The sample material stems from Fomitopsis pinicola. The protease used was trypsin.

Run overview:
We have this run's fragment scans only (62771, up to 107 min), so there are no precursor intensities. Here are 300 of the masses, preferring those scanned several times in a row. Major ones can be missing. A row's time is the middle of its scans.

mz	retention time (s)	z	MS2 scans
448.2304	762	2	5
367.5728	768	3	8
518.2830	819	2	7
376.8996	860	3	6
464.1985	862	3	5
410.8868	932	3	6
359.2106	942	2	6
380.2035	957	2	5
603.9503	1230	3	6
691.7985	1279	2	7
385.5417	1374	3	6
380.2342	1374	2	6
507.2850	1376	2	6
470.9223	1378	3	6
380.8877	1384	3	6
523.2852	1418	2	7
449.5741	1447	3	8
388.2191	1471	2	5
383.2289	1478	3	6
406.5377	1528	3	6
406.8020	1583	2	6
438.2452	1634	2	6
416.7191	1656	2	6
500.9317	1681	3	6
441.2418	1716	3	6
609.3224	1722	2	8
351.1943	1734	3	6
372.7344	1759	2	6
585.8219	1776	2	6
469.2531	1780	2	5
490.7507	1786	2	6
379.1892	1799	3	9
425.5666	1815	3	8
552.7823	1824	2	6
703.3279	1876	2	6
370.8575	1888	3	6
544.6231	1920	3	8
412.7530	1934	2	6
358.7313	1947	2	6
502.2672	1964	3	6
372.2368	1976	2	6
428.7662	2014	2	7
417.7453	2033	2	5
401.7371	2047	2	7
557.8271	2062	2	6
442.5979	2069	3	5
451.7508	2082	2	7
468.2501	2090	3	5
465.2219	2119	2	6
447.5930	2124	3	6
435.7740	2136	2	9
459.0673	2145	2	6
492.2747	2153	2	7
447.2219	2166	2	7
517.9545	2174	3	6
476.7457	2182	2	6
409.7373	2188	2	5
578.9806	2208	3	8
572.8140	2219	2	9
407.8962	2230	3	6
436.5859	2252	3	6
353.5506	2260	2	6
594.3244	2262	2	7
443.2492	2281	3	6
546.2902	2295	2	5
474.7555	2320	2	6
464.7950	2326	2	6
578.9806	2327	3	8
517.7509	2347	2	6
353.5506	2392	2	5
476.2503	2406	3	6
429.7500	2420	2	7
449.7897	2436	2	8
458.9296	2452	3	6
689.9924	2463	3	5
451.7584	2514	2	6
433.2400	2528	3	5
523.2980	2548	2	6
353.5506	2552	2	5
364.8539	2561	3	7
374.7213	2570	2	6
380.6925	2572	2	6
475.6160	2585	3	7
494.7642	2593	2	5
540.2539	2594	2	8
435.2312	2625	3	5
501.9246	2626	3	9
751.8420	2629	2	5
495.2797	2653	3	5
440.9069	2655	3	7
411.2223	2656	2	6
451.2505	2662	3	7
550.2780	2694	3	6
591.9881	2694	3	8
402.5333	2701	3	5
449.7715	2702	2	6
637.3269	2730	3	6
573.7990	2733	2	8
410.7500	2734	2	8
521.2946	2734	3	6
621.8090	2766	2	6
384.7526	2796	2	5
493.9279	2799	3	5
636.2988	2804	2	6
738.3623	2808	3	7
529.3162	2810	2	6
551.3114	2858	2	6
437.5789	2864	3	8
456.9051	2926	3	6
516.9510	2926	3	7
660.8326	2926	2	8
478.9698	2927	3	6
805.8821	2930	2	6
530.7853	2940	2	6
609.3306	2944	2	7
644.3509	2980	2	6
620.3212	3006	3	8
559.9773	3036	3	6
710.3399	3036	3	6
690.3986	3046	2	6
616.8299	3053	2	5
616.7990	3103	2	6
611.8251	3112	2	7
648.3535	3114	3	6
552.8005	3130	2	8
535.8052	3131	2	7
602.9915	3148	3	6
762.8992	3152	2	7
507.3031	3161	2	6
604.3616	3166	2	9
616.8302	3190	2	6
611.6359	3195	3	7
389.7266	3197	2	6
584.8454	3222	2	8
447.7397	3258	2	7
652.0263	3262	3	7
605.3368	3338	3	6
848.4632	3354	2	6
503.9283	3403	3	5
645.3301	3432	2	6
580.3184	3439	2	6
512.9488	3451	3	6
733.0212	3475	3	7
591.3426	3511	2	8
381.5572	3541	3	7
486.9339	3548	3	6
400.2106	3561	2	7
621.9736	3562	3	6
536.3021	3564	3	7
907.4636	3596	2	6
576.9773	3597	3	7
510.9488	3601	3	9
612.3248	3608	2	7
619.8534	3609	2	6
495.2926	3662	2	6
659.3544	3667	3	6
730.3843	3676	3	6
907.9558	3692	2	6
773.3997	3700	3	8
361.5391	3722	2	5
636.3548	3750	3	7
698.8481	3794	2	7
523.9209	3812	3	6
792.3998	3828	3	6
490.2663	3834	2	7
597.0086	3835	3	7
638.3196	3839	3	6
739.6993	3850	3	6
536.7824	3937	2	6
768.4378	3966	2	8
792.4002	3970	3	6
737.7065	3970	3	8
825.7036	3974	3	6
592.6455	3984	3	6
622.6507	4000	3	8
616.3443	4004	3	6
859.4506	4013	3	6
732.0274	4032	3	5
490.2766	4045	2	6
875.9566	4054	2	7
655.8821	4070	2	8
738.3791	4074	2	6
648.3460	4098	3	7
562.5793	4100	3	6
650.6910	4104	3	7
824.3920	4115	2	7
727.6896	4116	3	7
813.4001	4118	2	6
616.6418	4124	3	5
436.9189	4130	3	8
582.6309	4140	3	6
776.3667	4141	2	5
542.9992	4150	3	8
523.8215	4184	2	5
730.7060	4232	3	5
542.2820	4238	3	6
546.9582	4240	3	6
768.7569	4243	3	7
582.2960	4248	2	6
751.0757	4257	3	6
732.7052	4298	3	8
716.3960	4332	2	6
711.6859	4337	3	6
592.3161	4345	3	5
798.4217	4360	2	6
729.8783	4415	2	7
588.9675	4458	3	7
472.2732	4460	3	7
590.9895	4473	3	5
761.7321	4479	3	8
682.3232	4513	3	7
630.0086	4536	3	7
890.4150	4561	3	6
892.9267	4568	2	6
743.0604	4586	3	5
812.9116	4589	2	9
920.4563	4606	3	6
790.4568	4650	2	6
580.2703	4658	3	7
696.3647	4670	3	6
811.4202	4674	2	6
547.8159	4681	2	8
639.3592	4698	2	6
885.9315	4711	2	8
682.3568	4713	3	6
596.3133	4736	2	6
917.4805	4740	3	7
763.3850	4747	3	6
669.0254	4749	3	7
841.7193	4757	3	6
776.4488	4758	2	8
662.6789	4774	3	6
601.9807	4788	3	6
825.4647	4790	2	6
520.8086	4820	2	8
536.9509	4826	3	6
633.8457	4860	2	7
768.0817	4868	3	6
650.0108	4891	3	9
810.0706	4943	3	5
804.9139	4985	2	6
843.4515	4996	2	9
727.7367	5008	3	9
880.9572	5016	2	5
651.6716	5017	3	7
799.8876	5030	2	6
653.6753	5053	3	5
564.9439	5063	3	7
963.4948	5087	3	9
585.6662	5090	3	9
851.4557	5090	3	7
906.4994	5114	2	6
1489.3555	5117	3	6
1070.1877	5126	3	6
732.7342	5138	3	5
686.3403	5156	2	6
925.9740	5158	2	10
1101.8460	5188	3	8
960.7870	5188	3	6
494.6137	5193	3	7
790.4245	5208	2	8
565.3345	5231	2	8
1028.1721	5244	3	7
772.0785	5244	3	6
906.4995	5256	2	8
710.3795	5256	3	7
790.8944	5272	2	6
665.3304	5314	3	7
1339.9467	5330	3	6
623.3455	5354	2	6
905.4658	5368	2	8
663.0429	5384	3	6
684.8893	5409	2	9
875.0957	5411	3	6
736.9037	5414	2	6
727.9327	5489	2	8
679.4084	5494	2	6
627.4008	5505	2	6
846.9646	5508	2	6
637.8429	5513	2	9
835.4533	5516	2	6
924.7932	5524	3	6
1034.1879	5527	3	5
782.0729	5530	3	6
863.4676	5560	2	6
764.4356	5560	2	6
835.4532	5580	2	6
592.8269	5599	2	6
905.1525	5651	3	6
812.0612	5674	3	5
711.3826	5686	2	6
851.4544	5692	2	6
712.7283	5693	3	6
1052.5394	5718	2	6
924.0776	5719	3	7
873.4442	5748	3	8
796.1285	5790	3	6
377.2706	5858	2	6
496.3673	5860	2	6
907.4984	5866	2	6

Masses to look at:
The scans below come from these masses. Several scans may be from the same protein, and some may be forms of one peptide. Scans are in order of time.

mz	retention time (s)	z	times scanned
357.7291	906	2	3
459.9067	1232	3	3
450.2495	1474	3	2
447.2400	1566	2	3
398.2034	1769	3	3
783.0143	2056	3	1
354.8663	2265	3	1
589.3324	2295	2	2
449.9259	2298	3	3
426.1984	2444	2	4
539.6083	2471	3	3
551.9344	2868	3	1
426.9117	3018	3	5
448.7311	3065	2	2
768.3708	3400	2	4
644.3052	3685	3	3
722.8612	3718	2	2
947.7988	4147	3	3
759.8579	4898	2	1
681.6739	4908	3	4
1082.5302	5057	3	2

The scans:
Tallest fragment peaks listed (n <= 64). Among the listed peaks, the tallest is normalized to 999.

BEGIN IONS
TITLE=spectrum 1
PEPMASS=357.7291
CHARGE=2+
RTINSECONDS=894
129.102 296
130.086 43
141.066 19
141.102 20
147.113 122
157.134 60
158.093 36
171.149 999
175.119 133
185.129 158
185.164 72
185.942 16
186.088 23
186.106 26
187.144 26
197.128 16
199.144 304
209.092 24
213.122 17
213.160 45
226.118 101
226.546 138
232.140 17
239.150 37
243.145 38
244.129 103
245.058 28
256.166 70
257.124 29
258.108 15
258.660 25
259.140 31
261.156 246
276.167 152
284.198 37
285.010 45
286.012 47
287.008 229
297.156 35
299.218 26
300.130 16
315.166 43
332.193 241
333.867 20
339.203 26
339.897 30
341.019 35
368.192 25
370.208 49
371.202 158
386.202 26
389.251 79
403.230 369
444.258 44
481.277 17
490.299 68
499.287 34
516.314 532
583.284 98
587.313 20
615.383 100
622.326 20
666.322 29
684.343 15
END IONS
Annotation: a2 = 171.149 | y5 = 516.314 | y4 = 403.230 | b2 = 199.144 | y1-H2O = 129.102 | y2 = 261.156 | y3 = 332.193 | int. IA = 185.129 | y1 = 147.113 | y2-NH3 = 244.129 | y6 = 615.383 | int. VI-CO = 185.164 | int. IAA = 256.166 | int. IA-CO = 157.134 | int. IAAN = 370.208 | int. VI = 213.160 | y1-NH3 = 130.086 | y3-NH3 = 315.166 | y2-H2O = 243.145 | int. VIA = 284.198 | int. AN-CO = 158.093 | y5-NH3 = 499.287 | int. AAN = 257.124 | y4-NH3 = 386.202 | y5++ = 258.660 | int. AN = 186.088
Likeliest peptide: VVIAANK (prob. 95%)
Looks chimeric with: VRDPDTLTR, 3+, precursor 358.20. Ions: y1 = 175.119 | y2 = 276.167 | b3 = 371.202 | y3 = 389.251 | y4 = 490.299 | b5 = 583.284

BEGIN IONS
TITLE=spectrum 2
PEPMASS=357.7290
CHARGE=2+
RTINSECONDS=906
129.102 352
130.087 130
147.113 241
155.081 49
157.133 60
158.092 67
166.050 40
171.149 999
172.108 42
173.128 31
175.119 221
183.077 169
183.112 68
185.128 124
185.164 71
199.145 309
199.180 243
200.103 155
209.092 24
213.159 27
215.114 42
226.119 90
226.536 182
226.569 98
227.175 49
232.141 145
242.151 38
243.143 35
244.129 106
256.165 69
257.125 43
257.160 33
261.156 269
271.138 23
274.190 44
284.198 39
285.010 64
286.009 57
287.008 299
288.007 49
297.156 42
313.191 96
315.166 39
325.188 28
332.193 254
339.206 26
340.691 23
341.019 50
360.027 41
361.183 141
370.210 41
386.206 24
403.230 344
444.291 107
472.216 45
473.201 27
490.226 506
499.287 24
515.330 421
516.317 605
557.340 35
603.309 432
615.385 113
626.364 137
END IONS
Same precursor as scan 1 and at about the same time. Shared peaks include that scan's b2, y1, y2, y3, y4, y5 and y6.
Annotation: a2 = 171.149 | y5 = 516.317 | y1-H2O = 129.102 | y4 = 403.230 | b2 = 199.145 | y2 = 261.156 | y3 = 332.193 | y1 = 147.113 | y1-NH3 = 130.087 | y6 = 615.385 | y2-NH3 = 244.129 | int. IAA = 256.165 | int. AAN = 257.125 | int. IAAN = 370.210 | y3-NH3 = 315.166 | int. VIA = 284.198 | y2-H2O = 243.143 | y5-NH3 = 499.287 | y4-NH3 = 386.206
Likeliest peptide: VVIAANK (prob. 95%)

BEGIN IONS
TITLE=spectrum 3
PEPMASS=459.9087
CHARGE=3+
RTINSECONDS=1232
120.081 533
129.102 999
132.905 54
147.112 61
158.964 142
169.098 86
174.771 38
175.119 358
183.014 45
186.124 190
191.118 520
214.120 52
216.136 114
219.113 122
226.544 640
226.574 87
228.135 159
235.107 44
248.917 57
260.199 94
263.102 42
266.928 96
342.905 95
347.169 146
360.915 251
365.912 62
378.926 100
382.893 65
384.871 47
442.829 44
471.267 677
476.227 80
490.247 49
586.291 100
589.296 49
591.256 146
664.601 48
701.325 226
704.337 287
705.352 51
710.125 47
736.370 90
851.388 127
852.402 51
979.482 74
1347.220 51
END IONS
Annotation: imm F = 120.081 | b4-H2O++ = 191.118 | y1 = 175.119 | b2 = 186.124 | y3 = 347.169 | y7 = 851.388 | y6 = 736.370 | b2-NH3 = 169.098 | y8 = 979.482 | y8++ = 490.247 | y5 = 589.296
Likeliest peptide: GKNVKDFELGDR (prob. 99%)

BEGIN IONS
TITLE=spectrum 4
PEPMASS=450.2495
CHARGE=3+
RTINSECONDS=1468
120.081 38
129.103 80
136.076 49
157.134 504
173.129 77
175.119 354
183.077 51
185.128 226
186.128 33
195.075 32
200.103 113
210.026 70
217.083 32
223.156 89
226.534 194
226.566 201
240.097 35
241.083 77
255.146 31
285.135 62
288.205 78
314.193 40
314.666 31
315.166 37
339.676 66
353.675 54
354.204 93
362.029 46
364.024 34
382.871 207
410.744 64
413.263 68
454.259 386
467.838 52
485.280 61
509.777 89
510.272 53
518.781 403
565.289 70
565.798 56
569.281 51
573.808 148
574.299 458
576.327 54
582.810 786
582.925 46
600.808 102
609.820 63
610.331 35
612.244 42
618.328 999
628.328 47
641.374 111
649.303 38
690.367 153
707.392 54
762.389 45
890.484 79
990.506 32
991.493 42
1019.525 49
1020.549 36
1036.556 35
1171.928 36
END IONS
Annotation: y10++ = 618.328 | y9++ = 582.810 | a2 = 157.134 | y9-NH3++ = 574.299 | y8++ = 518.781 | y7++ = 454.259 | y1 = 175.119 | b2 = 185.128 | y5-NH3 = 690.367 | y9-H2O++ = 573.808 | int. AQ = 200.103 | y5++ = 354.204 | y8-H2O++ = 509.777 | y7-NH3 = 890.484 | y3-NH3 = 413.263 | y6++ = 410.744 | y10-NH3++ = 609.820 | y4-NH3 = 576.327 | y5 = 707.392 | y8-NH3++ = 510.272 | y8-NH3 = 1019.525 | imm Y = 136.076 | y2-NH3 = 314.193 | int. SIN = 315.166 | y8 = 1036.556 | int. ES = 217.083
Likeliest peptide: LAQESINYVRR (prob. 99%)

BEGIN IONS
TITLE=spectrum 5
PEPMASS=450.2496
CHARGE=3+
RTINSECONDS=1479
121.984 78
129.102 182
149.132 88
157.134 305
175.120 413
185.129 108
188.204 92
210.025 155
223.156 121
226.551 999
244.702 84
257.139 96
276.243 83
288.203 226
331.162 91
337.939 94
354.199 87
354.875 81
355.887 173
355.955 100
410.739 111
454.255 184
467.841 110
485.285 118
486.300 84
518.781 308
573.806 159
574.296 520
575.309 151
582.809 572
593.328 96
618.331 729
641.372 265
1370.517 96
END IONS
Same precursor as scan 4 and at about the same time. Shared peaks include that scan's b2, y1, y5++, y6++, y7++, y8++, y9++ and y10++.
Annotation: y10++ = 618.331 | y9++ = 582.809 | y9-NH3++ = 574.296 | y1 = 175.120 | y8++ = 518.781 | a2 = 157.134 | y7++ = 454.255 | y9-H2O++ = 573.806 | y6++ = 410.739 | b2 = 185.129 | y5++ = 354.199
Likeliest peptide: LAQESINYVRR (prob. 99%)

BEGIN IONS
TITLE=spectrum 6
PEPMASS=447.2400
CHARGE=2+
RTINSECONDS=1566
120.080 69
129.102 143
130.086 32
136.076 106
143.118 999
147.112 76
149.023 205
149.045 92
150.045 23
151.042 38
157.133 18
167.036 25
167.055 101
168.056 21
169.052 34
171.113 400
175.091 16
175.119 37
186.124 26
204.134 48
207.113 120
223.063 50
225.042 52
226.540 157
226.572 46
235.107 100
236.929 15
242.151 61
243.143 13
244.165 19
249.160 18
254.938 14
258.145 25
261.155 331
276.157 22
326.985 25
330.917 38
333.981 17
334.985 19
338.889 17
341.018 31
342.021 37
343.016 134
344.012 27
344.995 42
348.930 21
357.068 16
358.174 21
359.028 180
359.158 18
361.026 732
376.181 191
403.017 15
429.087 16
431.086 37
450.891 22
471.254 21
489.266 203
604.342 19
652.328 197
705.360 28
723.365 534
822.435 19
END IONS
Annotation: a2 = 143.118 | y7 = 723.365 | b2 = 171.113 | y3 = 261.155 | y5 = 489.266 | y6 = 652.328 | y4 = 376.181 | y1-H2O = 129.102 | int. AY-CO = 207.113 | imm Y = 136.076 | int. AY = 235.107 | y1 = 147.112 | b3 = 242.151 | y2 = 204.134 | y1-NH3 = 130.086 | y7-H2O = 705.360 | y2-H2O = 186.124 | y5-H2O = 471.254 | y4-H2O = 358.174 | y8 = 822.435 | y4-NH3 = 359.158 | y3-H2O = 243.143
Likeliest peptide: AVAYLDGGK (prob. 99%)

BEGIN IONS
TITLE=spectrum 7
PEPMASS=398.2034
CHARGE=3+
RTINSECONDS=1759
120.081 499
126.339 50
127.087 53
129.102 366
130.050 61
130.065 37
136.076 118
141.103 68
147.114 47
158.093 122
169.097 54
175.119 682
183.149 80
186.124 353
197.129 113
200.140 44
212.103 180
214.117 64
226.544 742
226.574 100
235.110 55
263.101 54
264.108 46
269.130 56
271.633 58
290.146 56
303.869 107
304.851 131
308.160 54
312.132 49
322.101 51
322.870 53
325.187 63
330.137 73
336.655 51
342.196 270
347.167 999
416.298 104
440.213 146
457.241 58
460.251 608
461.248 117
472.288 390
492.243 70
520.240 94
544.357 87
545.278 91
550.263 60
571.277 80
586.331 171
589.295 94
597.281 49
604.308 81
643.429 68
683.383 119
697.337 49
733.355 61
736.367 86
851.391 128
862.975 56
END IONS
Relative to scan 3, the neutral mass is about 185.12 Da lighter. Recurring here: scan 3's y1, y3, y5, y6 and y7.
Annotation: y3 = 347.167 | y1 = 175.119 | y4 = 460.251 | imm F = 120.081 | a2 = 186.124 | b4-NH3 = 440.213 | y7 = 851.391 | y1-NH3 = 158.093 | int. KDFE = 520.240 | y5 = 589.295 | y6 = 736.367 | b5 = 604.308 | y3-NH3 = 330.137 | b2 = 214.117 | b3-NH3 = 325.187 | b6 = 733.355 | b4 = 457.241 | y2 = 290.146 | int. DF-CO = 235.110 | int. DF = 263.101
Likeliest peptide: NVKDFELGDR (prob. 99%)

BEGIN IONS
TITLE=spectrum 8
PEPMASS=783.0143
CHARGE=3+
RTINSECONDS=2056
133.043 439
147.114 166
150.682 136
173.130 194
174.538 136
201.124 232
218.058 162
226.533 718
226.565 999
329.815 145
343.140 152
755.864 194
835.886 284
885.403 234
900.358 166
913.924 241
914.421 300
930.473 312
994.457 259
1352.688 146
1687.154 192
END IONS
Annotation: none made
Likeliest peptide: unidentified

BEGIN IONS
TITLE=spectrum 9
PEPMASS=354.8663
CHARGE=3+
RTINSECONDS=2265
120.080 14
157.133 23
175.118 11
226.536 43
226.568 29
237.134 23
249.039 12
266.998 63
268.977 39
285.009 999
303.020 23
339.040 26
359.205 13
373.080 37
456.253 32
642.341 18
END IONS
Annotation: y4 = 456.253 | a2 = 157.133 | y5 = 642.341 | y3 = 359.205 | y1 = 175.118
Likeliest peptide: ALVHWPPSR (prob. 90%)

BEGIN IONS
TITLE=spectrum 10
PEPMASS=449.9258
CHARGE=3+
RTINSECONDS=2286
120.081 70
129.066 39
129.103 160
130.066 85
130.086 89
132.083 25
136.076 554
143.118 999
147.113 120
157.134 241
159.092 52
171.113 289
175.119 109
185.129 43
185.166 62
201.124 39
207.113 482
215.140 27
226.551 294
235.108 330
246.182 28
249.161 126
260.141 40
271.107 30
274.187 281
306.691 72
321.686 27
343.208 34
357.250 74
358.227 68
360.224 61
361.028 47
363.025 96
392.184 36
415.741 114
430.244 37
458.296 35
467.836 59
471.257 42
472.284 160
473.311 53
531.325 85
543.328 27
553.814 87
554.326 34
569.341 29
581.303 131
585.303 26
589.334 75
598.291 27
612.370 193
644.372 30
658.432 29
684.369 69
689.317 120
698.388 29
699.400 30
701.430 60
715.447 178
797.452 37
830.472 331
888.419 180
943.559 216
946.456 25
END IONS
Against scan 6, the neutral mass is about 454.29 Da heavier. Shared peaks include scan 6's b2 and y1. Moved by the same mass: scan 6's y2 to 658.432 (y6 here), y3 to 715.447 (y7 here), y4 to 830.472 (y8 here), y5 to 943.559 (y9 here).
Annotation: a2 = 143.118 | imm Y = 136.076 | int. AY-CO = 207.113 | y8 = 830.472 | int. AY = 235.108 | b2 = 171.113 | y9 = 943.559 | y7 = 715.447 | y9++ = 472.284 | y1-H2O = 129.103 | y1 = 147.113 | y8++ = 415.741 | y1-NH3 = 130.086 | y10++ = 553.814 | y11++ = 589.334 | y7++ = 358.227 | y3 = 360.224 | y4 = 473.311 | int. YLD = 392.184 | y6 = 658.432 | y2 = 246.182
Likeliest peptide: AVAYLDGGKINVK (prob. 99%)

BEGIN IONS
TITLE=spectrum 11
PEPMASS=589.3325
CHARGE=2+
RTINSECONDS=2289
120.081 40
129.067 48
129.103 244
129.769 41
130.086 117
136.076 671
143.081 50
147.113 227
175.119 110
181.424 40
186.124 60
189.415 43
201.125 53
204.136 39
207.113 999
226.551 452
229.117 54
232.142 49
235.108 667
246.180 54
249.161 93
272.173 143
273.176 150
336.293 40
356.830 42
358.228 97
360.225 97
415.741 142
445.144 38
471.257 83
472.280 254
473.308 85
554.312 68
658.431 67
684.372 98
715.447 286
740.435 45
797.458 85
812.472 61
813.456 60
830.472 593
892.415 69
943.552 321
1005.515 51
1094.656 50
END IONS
Against scan 10, the neutral mass is about 170.11 Da lighter. Shared peaks include that scan's y4, y6, y7, y7++, y8, y8++, y9 and y9++.
Annotation: a2 = 207.113 | imm Y = 136.076 | b2 = 235.108 | y8 = 830.472 | y9 = 943.552 | y7 = 715.447 | y9++ = 472.280 | y1-H2O = 129.103 | y1 = 147.113 | y8++ = 415.741 | y1-NH3 = 130.086 | y3 = 360.225 | y7++ = 358.228 | y4 = 473.308 | y6 = 658.431 | y8-H2O = 812.472 | int. GK = 186.124 | y8-NH3 = 813.456 | y2 = 246.180 | int. LD = 229.117 | int. LD-CO = 201.125
Likeliest peptide: AYLDGGKINVK (prob. 99%)

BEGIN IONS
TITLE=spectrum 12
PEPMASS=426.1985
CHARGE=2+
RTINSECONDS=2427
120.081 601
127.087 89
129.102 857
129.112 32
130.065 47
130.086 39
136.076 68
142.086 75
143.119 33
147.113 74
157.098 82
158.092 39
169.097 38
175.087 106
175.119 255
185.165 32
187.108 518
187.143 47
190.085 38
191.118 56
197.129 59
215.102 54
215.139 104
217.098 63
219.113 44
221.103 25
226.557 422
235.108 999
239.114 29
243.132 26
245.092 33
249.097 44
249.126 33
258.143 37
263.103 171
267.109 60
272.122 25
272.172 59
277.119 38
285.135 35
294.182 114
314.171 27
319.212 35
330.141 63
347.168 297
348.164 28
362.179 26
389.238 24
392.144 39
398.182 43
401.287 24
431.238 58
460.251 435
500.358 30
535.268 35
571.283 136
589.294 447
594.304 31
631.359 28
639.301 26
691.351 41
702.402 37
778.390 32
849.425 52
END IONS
Against scan 7, this peptide measures about 341.21 Da lighter. The peaks in common include scan 7's y1, y3, y4 and y5. Moved by the same mass: scan 7's b5 to 263.103 (b2 here), b6 to 392.144 (b3 here).
Annotation: a2 = 235.108 | imm F = 120.081 | y5 = 589.294 | y4 = 460.251 | y3 = 347.168 | y1 = 175.119 | b2 = 263.103 | y5-H2O = 571.283 | int. EL-CO = 215.139 | y3-NH3 = 330.141 | y1-NH3 = 158.092 | b3 = 392.144 | int. FE = 277.119 | b2-H2O = 245.092 | int. FE-CO = 249.126 | int. EL = 243.132
Likeliest peptide: DFELGDR (prob. 90%)

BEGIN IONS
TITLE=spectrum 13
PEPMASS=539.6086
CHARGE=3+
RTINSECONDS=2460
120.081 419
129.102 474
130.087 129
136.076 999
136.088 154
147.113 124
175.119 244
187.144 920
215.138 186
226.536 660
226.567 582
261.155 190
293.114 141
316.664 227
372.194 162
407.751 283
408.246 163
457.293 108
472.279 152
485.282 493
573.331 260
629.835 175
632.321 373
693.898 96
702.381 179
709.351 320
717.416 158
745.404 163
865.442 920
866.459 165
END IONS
Annotation: imm Y = 136.076 | b5 = 485.282 | y1-H2O = 129.102 | b6 = 632.321 | y6 = 709.351 | b6++ = 316.664 | y2 = 261.155 | b7 = 745.404 | b4 = 372.194 | y1-NH3 = 130.087 | y1 = 147.113
Likeliest peptide: RGGTIM[+15.9949]IYGVYENK (prob. 99%)

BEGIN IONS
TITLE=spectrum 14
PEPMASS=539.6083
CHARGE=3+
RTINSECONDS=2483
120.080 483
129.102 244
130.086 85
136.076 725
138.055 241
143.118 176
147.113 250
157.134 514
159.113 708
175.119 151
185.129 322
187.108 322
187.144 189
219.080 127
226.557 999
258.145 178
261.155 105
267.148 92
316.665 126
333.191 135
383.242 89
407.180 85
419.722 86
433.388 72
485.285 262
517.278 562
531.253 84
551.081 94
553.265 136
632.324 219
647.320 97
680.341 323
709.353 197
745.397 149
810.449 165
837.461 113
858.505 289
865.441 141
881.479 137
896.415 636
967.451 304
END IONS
The same precursor as scan 13 and at about the same time. Shared peaks include scan 13's b5, b6, b6++, b7, y1, y2 and y6.
Annotation: imm Y = 136.076 | b5 = 485.285 | y1 = 147.113 | y1-H2O = 129.102 | b6 = 632.324 | y6 = 709.353 | b7 = 745.397 | y4 = 553.265 | b6++ = 316.665 | y2 = 261.155 | y1-NH3 = 130.086
Likeliest peptide: RGGTIM[+15.9949]IYGVYENK (prob. 99%)

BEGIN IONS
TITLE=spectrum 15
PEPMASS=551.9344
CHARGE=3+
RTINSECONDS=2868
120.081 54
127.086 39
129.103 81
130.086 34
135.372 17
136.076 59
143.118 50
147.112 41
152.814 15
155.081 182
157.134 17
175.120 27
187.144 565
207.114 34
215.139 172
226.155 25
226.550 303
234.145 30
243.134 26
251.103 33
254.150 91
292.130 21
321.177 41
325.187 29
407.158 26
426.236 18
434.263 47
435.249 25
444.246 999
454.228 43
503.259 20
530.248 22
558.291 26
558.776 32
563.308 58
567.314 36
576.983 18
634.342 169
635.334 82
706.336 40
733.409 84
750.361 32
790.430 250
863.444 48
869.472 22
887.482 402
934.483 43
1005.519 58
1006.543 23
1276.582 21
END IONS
Annotation: a2 = 215.139 | y5 = 635.334 | imm Y = 136.076 | y9 = 1005.519 | y7 = 863.444 | y8 = 934.483 | y12++ = 706.336 | y10-NH3++ = 558.776 | y6 = 750.361 | y1 = 175.120 | y10-H2O++ = 558.291 | b2 = 243.134 | y9++ = 503.259
Likeliest peptide: LEDYQAALDKMNSR (prob. 90%)
Looks chimeric with: TLPGVAELSSK, 2+, precursor 551.31. Ions: y1 = 147.112 | y2 = 234.145 | y3 = 321.177 | y4 = 434.263 | y5 = 563.308 | y6 = 634.342 | y7 = 733.409 | y8 = 790.430 | y9 = 887.482

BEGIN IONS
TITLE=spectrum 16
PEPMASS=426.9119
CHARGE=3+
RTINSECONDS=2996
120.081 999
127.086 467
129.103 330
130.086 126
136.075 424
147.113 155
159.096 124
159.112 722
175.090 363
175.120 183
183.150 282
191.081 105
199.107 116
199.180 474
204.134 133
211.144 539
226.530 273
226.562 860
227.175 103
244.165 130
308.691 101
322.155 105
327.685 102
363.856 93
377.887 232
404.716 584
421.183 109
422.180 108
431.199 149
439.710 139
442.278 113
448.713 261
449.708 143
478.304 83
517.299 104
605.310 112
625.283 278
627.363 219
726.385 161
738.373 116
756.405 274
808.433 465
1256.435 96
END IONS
Annotation: imm F = 120.081 | y3++ = 159.112 | y8++ = 404.716 | y8 = 808.433 | y1-H2O = 129.103 | y11+++ = 377.887 | y1 = 147.113 | y2 = 204.134 | y1-NH3 = 130.086 | int. PGHE = 421.183 | y5 = 517.299 | y6++ = 327.685 | int. PLIPG = 478.304
Likeliest peptide: FPLIPGHEAIGK (prob. 99%)

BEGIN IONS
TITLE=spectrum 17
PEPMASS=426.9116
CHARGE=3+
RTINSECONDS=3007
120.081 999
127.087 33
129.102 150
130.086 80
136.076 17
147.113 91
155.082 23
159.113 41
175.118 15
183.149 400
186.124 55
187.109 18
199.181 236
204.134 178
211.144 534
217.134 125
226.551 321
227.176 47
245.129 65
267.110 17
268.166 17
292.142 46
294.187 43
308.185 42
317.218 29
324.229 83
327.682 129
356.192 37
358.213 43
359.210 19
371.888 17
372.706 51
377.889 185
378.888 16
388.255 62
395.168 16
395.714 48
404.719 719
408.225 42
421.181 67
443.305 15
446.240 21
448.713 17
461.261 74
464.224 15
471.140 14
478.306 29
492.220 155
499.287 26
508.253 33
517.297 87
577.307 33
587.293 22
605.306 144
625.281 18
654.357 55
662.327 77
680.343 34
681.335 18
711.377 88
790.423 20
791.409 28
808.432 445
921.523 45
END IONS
The same precursor as scan 16 and at about the same time. The peaks in common include that scan's y1, y2, y3++, y5, y6++, y8, y8++ and y11+++.
Annotation: imm F = 120.081 | y8++ = 404.719 | int. PL = 211.144 | y8 = 808.432 | int. PL-CO = 183.149 | int. LI-CO = 199.181 | y11+++ = 377.889 | y2 = 204.134 | int. PGHEA = 492.220 | y1-H2O = 129.102 | int. PGHEAI = 605.306 | y6++ = 327.682 | a2 = 217.134 | y1 = 147.113 | y7 = 711.377 | y5 = 517.297 | int. PLI = 324.229 | y1-NH3 = 130.086 | y9++ = 461.261 | int. PGHE = 421.181 | b2 = 245.129 | y4 = 388.255 | y2-H2O = 186.124 | y6 = 654.357 | y8-H2O++ = 395.714 | int. LI = 227.176 | int. PGH = 292.142 | y9 = 921.523 | b3 = 358.213 | y3++ = 159.113 | y7++ = 356.192 | int. PG-CO = 127.087 | y3 = 317.218 | int. PLIPG = 478.306 | y8-NH3 = 791.409 | y5-H2O = 499.287 | int. PG = 155.082 | b8++ = 446.240 | y8-H2O = 790.423 | y2-NH3 = 187.109 | int. IPG = 268.166 | int. HE = 267.110 | int. GHEA = 395.168
Likeliest peptide: FPLIPGHEAIGK (prob. 99%)

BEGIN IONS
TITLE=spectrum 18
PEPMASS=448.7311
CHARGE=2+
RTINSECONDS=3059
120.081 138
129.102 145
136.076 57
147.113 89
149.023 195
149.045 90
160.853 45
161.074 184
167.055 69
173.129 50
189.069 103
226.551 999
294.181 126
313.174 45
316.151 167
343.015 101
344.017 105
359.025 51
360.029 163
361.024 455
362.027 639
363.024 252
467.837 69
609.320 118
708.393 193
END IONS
Annotation: y6 = 708.393 | a2 = 161.074 | int. VTD = 316.151 | y1-H2O = 129.102 | imm F = 120.081 | y2 = 294.181 | y5 = 609.320 | b2 = 189.069 | y1 = 147.113
Likeliest peptide: GMVTDVFK (prob. 99%)

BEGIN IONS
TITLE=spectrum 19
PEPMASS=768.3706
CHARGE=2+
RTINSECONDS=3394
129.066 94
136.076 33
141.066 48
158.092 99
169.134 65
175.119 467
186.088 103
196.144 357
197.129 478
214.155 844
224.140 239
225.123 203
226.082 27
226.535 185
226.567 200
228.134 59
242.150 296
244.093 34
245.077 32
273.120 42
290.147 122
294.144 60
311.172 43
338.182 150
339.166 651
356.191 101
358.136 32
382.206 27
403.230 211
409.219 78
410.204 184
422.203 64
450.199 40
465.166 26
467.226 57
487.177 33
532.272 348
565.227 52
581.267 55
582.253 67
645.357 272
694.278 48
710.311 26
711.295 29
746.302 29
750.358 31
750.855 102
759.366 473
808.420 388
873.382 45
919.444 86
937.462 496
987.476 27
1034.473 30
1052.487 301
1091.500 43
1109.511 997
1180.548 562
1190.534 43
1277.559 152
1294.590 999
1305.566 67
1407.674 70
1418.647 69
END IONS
Annotation: y11 = 1294.590 | y9 = 1109.511 | a2 = 214.155 | b3-NH3 = 339.166 | y10 = 1180.548 | y7 = 937.462 | precursor-H2O++ = 759.366 | y1 = 175.119 | y6 = 808.420 | y4 = 532.272 | y8 = 1052.487 | b2 = 242.150 | y5 = 645.357 | b2-H2O = 224.140 | y3 = 403.230 | b2-NH3 = 225.123 | b4-NH3 = 410.204 | y11-NH3 = 1277.559 | b3-H2O = 338.182 | y2 = 290.147 | int. NA = 186.088 | b3 = 356.191 | y1-NH3 = 158.092 | int. AG = 129.066 | y7-H2O = 919.444 | b4-H2O = 409.219 | y12 = 1407.674 | b6-NH3 = 582.253 | int. LN = 228.134 | b5-NH3 = 467.226 | b6-H2O = 581.267 | y9-H2O = 1091.500 | y2-NH3 = 273.120 | int. AGD = 244.093 | imm Y = 136.076 | int. NAGD = 358.136 | int. DE = 245.077 | y8-H2O = 1034.473 | b7-NH3 = 711.295 | b7-H2O = 710.311
Likeliest peptide: QLNAGDEYIELDR (prob. 99%)

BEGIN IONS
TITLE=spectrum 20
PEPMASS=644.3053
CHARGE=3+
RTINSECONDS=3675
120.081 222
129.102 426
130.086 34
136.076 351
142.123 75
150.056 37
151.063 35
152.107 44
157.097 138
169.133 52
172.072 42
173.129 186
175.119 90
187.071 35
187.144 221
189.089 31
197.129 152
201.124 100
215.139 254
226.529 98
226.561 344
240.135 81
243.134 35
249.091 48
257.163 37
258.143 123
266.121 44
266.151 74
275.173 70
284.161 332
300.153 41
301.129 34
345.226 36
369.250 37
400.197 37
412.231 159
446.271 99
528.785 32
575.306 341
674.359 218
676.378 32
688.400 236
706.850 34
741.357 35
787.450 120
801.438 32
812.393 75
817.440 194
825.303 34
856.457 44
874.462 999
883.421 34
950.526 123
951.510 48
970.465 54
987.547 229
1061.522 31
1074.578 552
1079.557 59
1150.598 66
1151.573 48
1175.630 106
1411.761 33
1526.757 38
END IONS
Annotation: a2 = 129.102 | imm Y = 136.076 | imm F = 120.081 | y5 = 674.359 | y3 = 412.231 | b2 = 157.097 | y7 = 950.526 | b3 = 258.143 | y6 = 787.450 | b3-H2O = 240.135 | y2 = 275.173 | y9 = 1150.598 | y8 = 1079.557 | y13 = 1526.757 | int. VYH = 400.197 | y2-H2O = 257.163 | y1-NH3 = 130.086 | y8-H2O = 1061.522
Likeliest peptide: GVTM[+15.9949]DGGFAEYIVYHQK (prob. 99%)
Looks chimeric with: LTSLGDIETAIR, 2+, precursor 644.86. Ions: y1 = 175.119 | b2 = 215.139 | y7 = 817.440 | y8 = 874.462 | y9 = 987.547 | y10 = 1074.578 | y11 = 1175.630

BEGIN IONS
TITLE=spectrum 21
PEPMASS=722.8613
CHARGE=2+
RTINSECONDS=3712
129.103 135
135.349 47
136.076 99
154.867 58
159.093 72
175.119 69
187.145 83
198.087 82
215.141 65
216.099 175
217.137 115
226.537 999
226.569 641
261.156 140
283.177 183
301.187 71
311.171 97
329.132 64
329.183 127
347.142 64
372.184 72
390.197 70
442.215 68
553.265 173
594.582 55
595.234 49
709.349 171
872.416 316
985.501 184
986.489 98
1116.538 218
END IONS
Against scan 14, the neutral mass is about 172.10 Da lighter. The peaks in common include that scan's y2, y4 and y6.
Annotation: y7 = 872.416 | y9 = 1116.538 | y8 = 985.501 | b3 = 216.099 | y4 = 553.265 | y6 = 709.349 | y2 = 261.156 | y1-H2O = 129.103 | b4 = 329.183 | imm Y = 136.076 | b4-H2O = 311.171 | int. TI-CO = 187.145 | b3-H2O = 198.087 | y3-H2O = 372.184 | a4 = 301.187 | y3 = 390.197 | b5-H2O = 442.215 | int. TI = 215.141
Likeliest peptide: GGTIMIYGVYENK (prob. 99%)

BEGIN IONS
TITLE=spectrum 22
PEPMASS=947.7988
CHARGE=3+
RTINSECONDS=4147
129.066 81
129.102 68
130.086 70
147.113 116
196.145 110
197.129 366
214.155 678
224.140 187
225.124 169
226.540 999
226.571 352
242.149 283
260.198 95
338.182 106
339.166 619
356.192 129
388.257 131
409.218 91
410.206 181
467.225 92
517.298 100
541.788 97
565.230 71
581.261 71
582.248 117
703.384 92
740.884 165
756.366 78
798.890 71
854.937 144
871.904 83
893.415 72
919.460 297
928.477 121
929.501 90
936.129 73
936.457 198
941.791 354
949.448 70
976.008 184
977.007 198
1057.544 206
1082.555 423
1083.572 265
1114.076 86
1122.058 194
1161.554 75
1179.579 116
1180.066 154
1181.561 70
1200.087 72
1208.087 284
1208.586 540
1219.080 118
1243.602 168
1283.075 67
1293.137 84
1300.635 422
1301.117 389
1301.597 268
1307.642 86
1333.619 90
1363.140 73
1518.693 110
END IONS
Annotation: a2 = 214.155 | b3-NH3 = 339.166 | y20++ isotope = 1208.586 | y9 = 1082.555 | y22++ = 1300.635 | precursor-H2O+++ = 941.791 | y15++ = 919.460 | y20++ = 1208.087 | b2 = 242.149 | y17++ = 1057.544 | y18++ = 1122.058 | b2-H2O = 224.140 | y16++ = 976.008 | b4-NH3 = 410.206 | b2-NH3 = 225.124 | y21++ = 1243.602 | y12++ = 740.884 | y14++ = 854.937 | y3 = 388.257 | b3 = 356.192 | y7 = 928.477 | b21-NH3++ = 1219.080 | b6-NH3 = 582.248 | y1 = 147.113 | y19++ = 1179.579 | b3-H2O = 338.182 | y4 = 517.298 | y9++ = 541.788 | y2 = 260.198 | y5 = 703.384 | b5-NH3 = 467.225 | b4-H2O = 409.218 | y11-NH3 = 1307.642 | b15-NH3++ = 871.904 | int. AG = 129.066 | b6-H2O = 581.261 | y1-NH3 = 130.086 | y1-H2O = 129.102 | b22-NH3++ = 1283.075
Likeliest peptide: QLNAGDEYIELDRQNPGPQWEQLK (prob. 99%)

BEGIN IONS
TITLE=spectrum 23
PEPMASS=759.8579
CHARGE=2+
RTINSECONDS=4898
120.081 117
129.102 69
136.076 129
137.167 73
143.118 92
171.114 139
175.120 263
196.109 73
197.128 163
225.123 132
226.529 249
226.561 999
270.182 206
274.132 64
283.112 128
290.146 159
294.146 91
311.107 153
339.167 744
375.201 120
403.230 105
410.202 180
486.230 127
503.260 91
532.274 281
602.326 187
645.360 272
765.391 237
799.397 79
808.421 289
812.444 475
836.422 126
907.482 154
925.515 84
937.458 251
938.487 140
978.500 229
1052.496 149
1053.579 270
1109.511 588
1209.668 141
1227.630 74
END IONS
Against scan 19, this peptide measures about 17.03 Da lighter. Recurring here: that scan's y2, y3, y4, y5, y6, y7, y8 and y9. Shifted by that mass: that scan's b2 to 225.123, b3 to 339.167.
Annotation: b3 = 339.167 | y9 = 1109.511 | y6 = 808.421 | y4 = 532.274 | y5 = 645.360 | y1 = 175.120 | y7 = 937.458 | b4 = 410.202 | a2 = 197.128 | y2 = 290.146 | y8 = 1052.496 | b2 = 225.123 | imm Y = 136.076 | y3 = 403.230
Likeliest peptide: [-17.0265]-QLNAGDEYIELDR (prob. 99%)
Looks chimeric with: VAVVTGGGSGIGTMIAAAYVQNGGK, 3+, precursor 760.07. Ions: b2 = 171.114 | b3 = 270.182 | y4 = 375.201 | y5 = 503.260 | y6 = 602.326 | y7 = 765.391 | y8 = 836.422 | y10 = 978.500

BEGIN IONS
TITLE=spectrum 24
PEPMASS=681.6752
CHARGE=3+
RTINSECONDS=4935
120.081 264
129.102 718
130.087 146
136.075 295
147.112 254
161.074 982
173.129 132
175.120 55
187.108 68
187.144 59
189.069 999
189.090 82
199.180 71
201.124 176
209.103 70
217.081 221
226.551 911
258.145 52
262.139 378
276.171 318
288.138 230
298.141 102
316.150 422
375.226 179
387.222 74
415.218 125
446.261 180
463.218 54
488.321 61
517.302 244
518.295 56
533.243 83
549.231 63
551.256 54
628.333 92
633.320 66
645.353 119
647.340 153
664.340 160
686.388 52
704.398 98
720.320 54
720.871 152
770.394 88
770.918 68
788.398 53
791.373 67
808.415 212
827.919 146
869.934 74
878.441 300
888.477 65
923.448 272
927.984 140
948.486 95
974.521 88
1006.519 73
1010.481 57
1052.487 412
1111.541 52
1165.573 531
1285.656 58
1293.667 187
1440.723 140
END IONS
Relative to scan 18, this peptide measures about 1146.56 Da heavier. The peaks in common include that scan's b2 and y1. Moved by the same mass: that scan's y2 to 1440.723 (y12 here).
Annotation: b2 = 189.069 | a2 = 161.074 | y1-H2O = 129.102 | y10 = 1165.573 | int. VTD = 316.150 | y9 = 1052.487 | y2 = 262.139 | int. FK = 276.171 | b8 = 878.441 | imm Y = 136.075 | y8 = 923.448 | imm F = 120.081 | y1 = 147.112 | y5 = 517.302 | b3 = 288.138 | int. TD = 217.081 | y7 = 808.415 | y11 = 1293.667 | y4 = 446.261 | y3 = 375.226 | int. VT = 201.124 | y11++ = 647.340 | y12++ = 720.871 | y14++ = 827.919 | y1-NH3 = 130.087 | y16++ = 927.984 | y12 = 1440.723 | int. VT-CO = 173.129 | int. VTDV = 415.218 | y6 = 645.353 | int. VTD-H2O = 298.141 | y6-NH3 = 628.333 | y13++ = 770.394 | y15-NH3++ = 869.934 | int. VFKL = 488.321 | int. FKLE = 518.295 | int. TDVF = 463.218
Likeliest peptide: GMVTDVFKLEDYQAALDK (prob. 99%)

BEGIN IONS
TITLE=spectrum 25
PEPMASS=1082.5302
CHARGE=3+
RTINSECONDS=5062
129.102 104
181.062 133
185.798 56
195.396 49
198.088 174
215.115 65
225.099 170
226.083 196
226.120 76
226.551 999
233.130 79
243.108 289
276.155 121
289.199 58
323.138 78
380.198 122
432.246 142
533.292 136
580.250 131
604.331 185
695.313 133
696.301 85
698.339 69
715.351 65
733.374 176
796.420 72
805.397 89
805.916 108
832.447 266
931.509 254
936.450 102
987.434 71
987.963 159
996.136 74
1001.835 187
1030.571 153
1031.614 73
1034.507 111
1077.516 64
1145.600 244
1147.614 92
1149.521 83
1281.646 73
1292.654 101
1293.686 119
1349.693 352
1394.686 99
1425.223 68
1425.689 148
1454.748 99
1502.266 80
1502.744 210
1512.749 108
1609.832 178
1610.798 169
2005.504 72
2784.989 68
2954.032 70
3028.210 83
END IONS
Annotation: y13 = 1349.693 | b2 = 243.108 | y8 = 832.447 | y9 = 931.509 | y11 = 1145.600 | b2-NH3 = 226.083 | y27+++ = 1001.835 | y6 = 604.331 | y15 = 1609.832 | y7 = 733.374 | b2-H2O = 225.099 | y10 = 1030.571 | y4 = 432.246 | y5 = 533.292 | int. PGPQWE = 695.313 | y2 = 276.155 | y19++ = 1034.507 | y14 = 1512.749 | y1-H2O = 129.102 | y12 = 1292.654 | y15++ = 805.397 | b20-NH3++ = 1149.521 | y27++ = 1502.266 | b3-NH3 = 323.138 | int. PQ = 226.120 | y25++ = 1425.223 | y7-H2O = 715.351 | a2 = 215.115
Likeliest peptide: QNPGPQWEQLKTDNPYGFDVVVEATGVEK (prob. 99%)

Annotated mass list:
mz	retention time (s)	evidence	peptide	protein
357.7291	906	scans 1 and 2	VVIAANK	GroES-like protein (S8DWD0)
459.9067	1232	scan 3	GKNVKDFELGDR	GroES-like protein (S8DWD0)
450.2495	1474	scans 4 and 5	LAQESINYVRR	GroES-like protein (S8DWD0)
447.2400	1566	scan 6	AVAYLDGGK	GroES-like protein (S8DWD0)
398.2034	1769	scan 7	NVKDFELGDR	GroES-like protein (S8DWD0)
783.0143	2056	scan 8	unknown	-
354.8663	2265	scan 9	ALVHWPPSR	GroES-like protein (S8DWD0)
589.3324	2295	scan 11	AYLDGGKINVK	GroES-like protein (S8DWD0)
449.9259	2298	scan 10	AVAYLDGGKINVK	GroES-like protein (S8DWD0)
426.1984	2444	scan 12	DFELGDR	GroES-like protein (S8DWD0)
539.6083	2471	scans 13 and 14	RGGTIM[+15.9949]IYGVYENK	GroES-like protein (S8DWD0)
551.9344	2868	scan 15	LEDYQAALDKMNSR	GroES-like protein (S8DWD0)
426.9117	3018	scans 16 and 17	FPLIPGHEAIGK	GroES-like protein (S8DWD0)
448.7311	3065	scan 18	GMVTDVFK	GroES-like protein (S8DWD0)
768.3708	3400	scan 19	QLNAGDEYIELDR	GroES-like protein (S8DWD0)
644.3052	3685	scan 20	GVTM[+15.9949]DGGFAEYIVYHQK	GroES-like protein (S8DWD0)
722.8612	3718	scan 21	GGTIMIYGVYENK	GroES-like protein (S8DWD0)
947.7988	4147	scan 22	QLNAGDEYIELDRQNPGPQWEQLK	GroES-like protein (S8DWD0)
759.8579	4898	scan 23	[-17.0265]-QLNAGDEYIELDR	GroES-like protein (S8DWD0)
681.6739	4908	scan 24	GMVTDVFKLEDYQAALDK	GroES-like protein (S8DWD0)
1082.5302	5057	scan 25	QNPGPQWEQLKTDNPYGFDVVVEATGVEK	GroES-like protein (S8DWD0)

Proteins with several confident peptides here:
- Scans 1, 2, 3, 4, 5, 6, 7, 9, 10, 11, 12, 13, 14, 15, 16, 17, 18, 19, 20, 21, 22, 23, 24 and 25: 19 peptides of GroES-like protein (FOMPIDRAFT_1025045, S8DWD0, Fomitopsis schrenkii). These scans cover residues 57-68, 73-84, 114-130, 191-197, 206-280 and 301-335 of its 344 residues.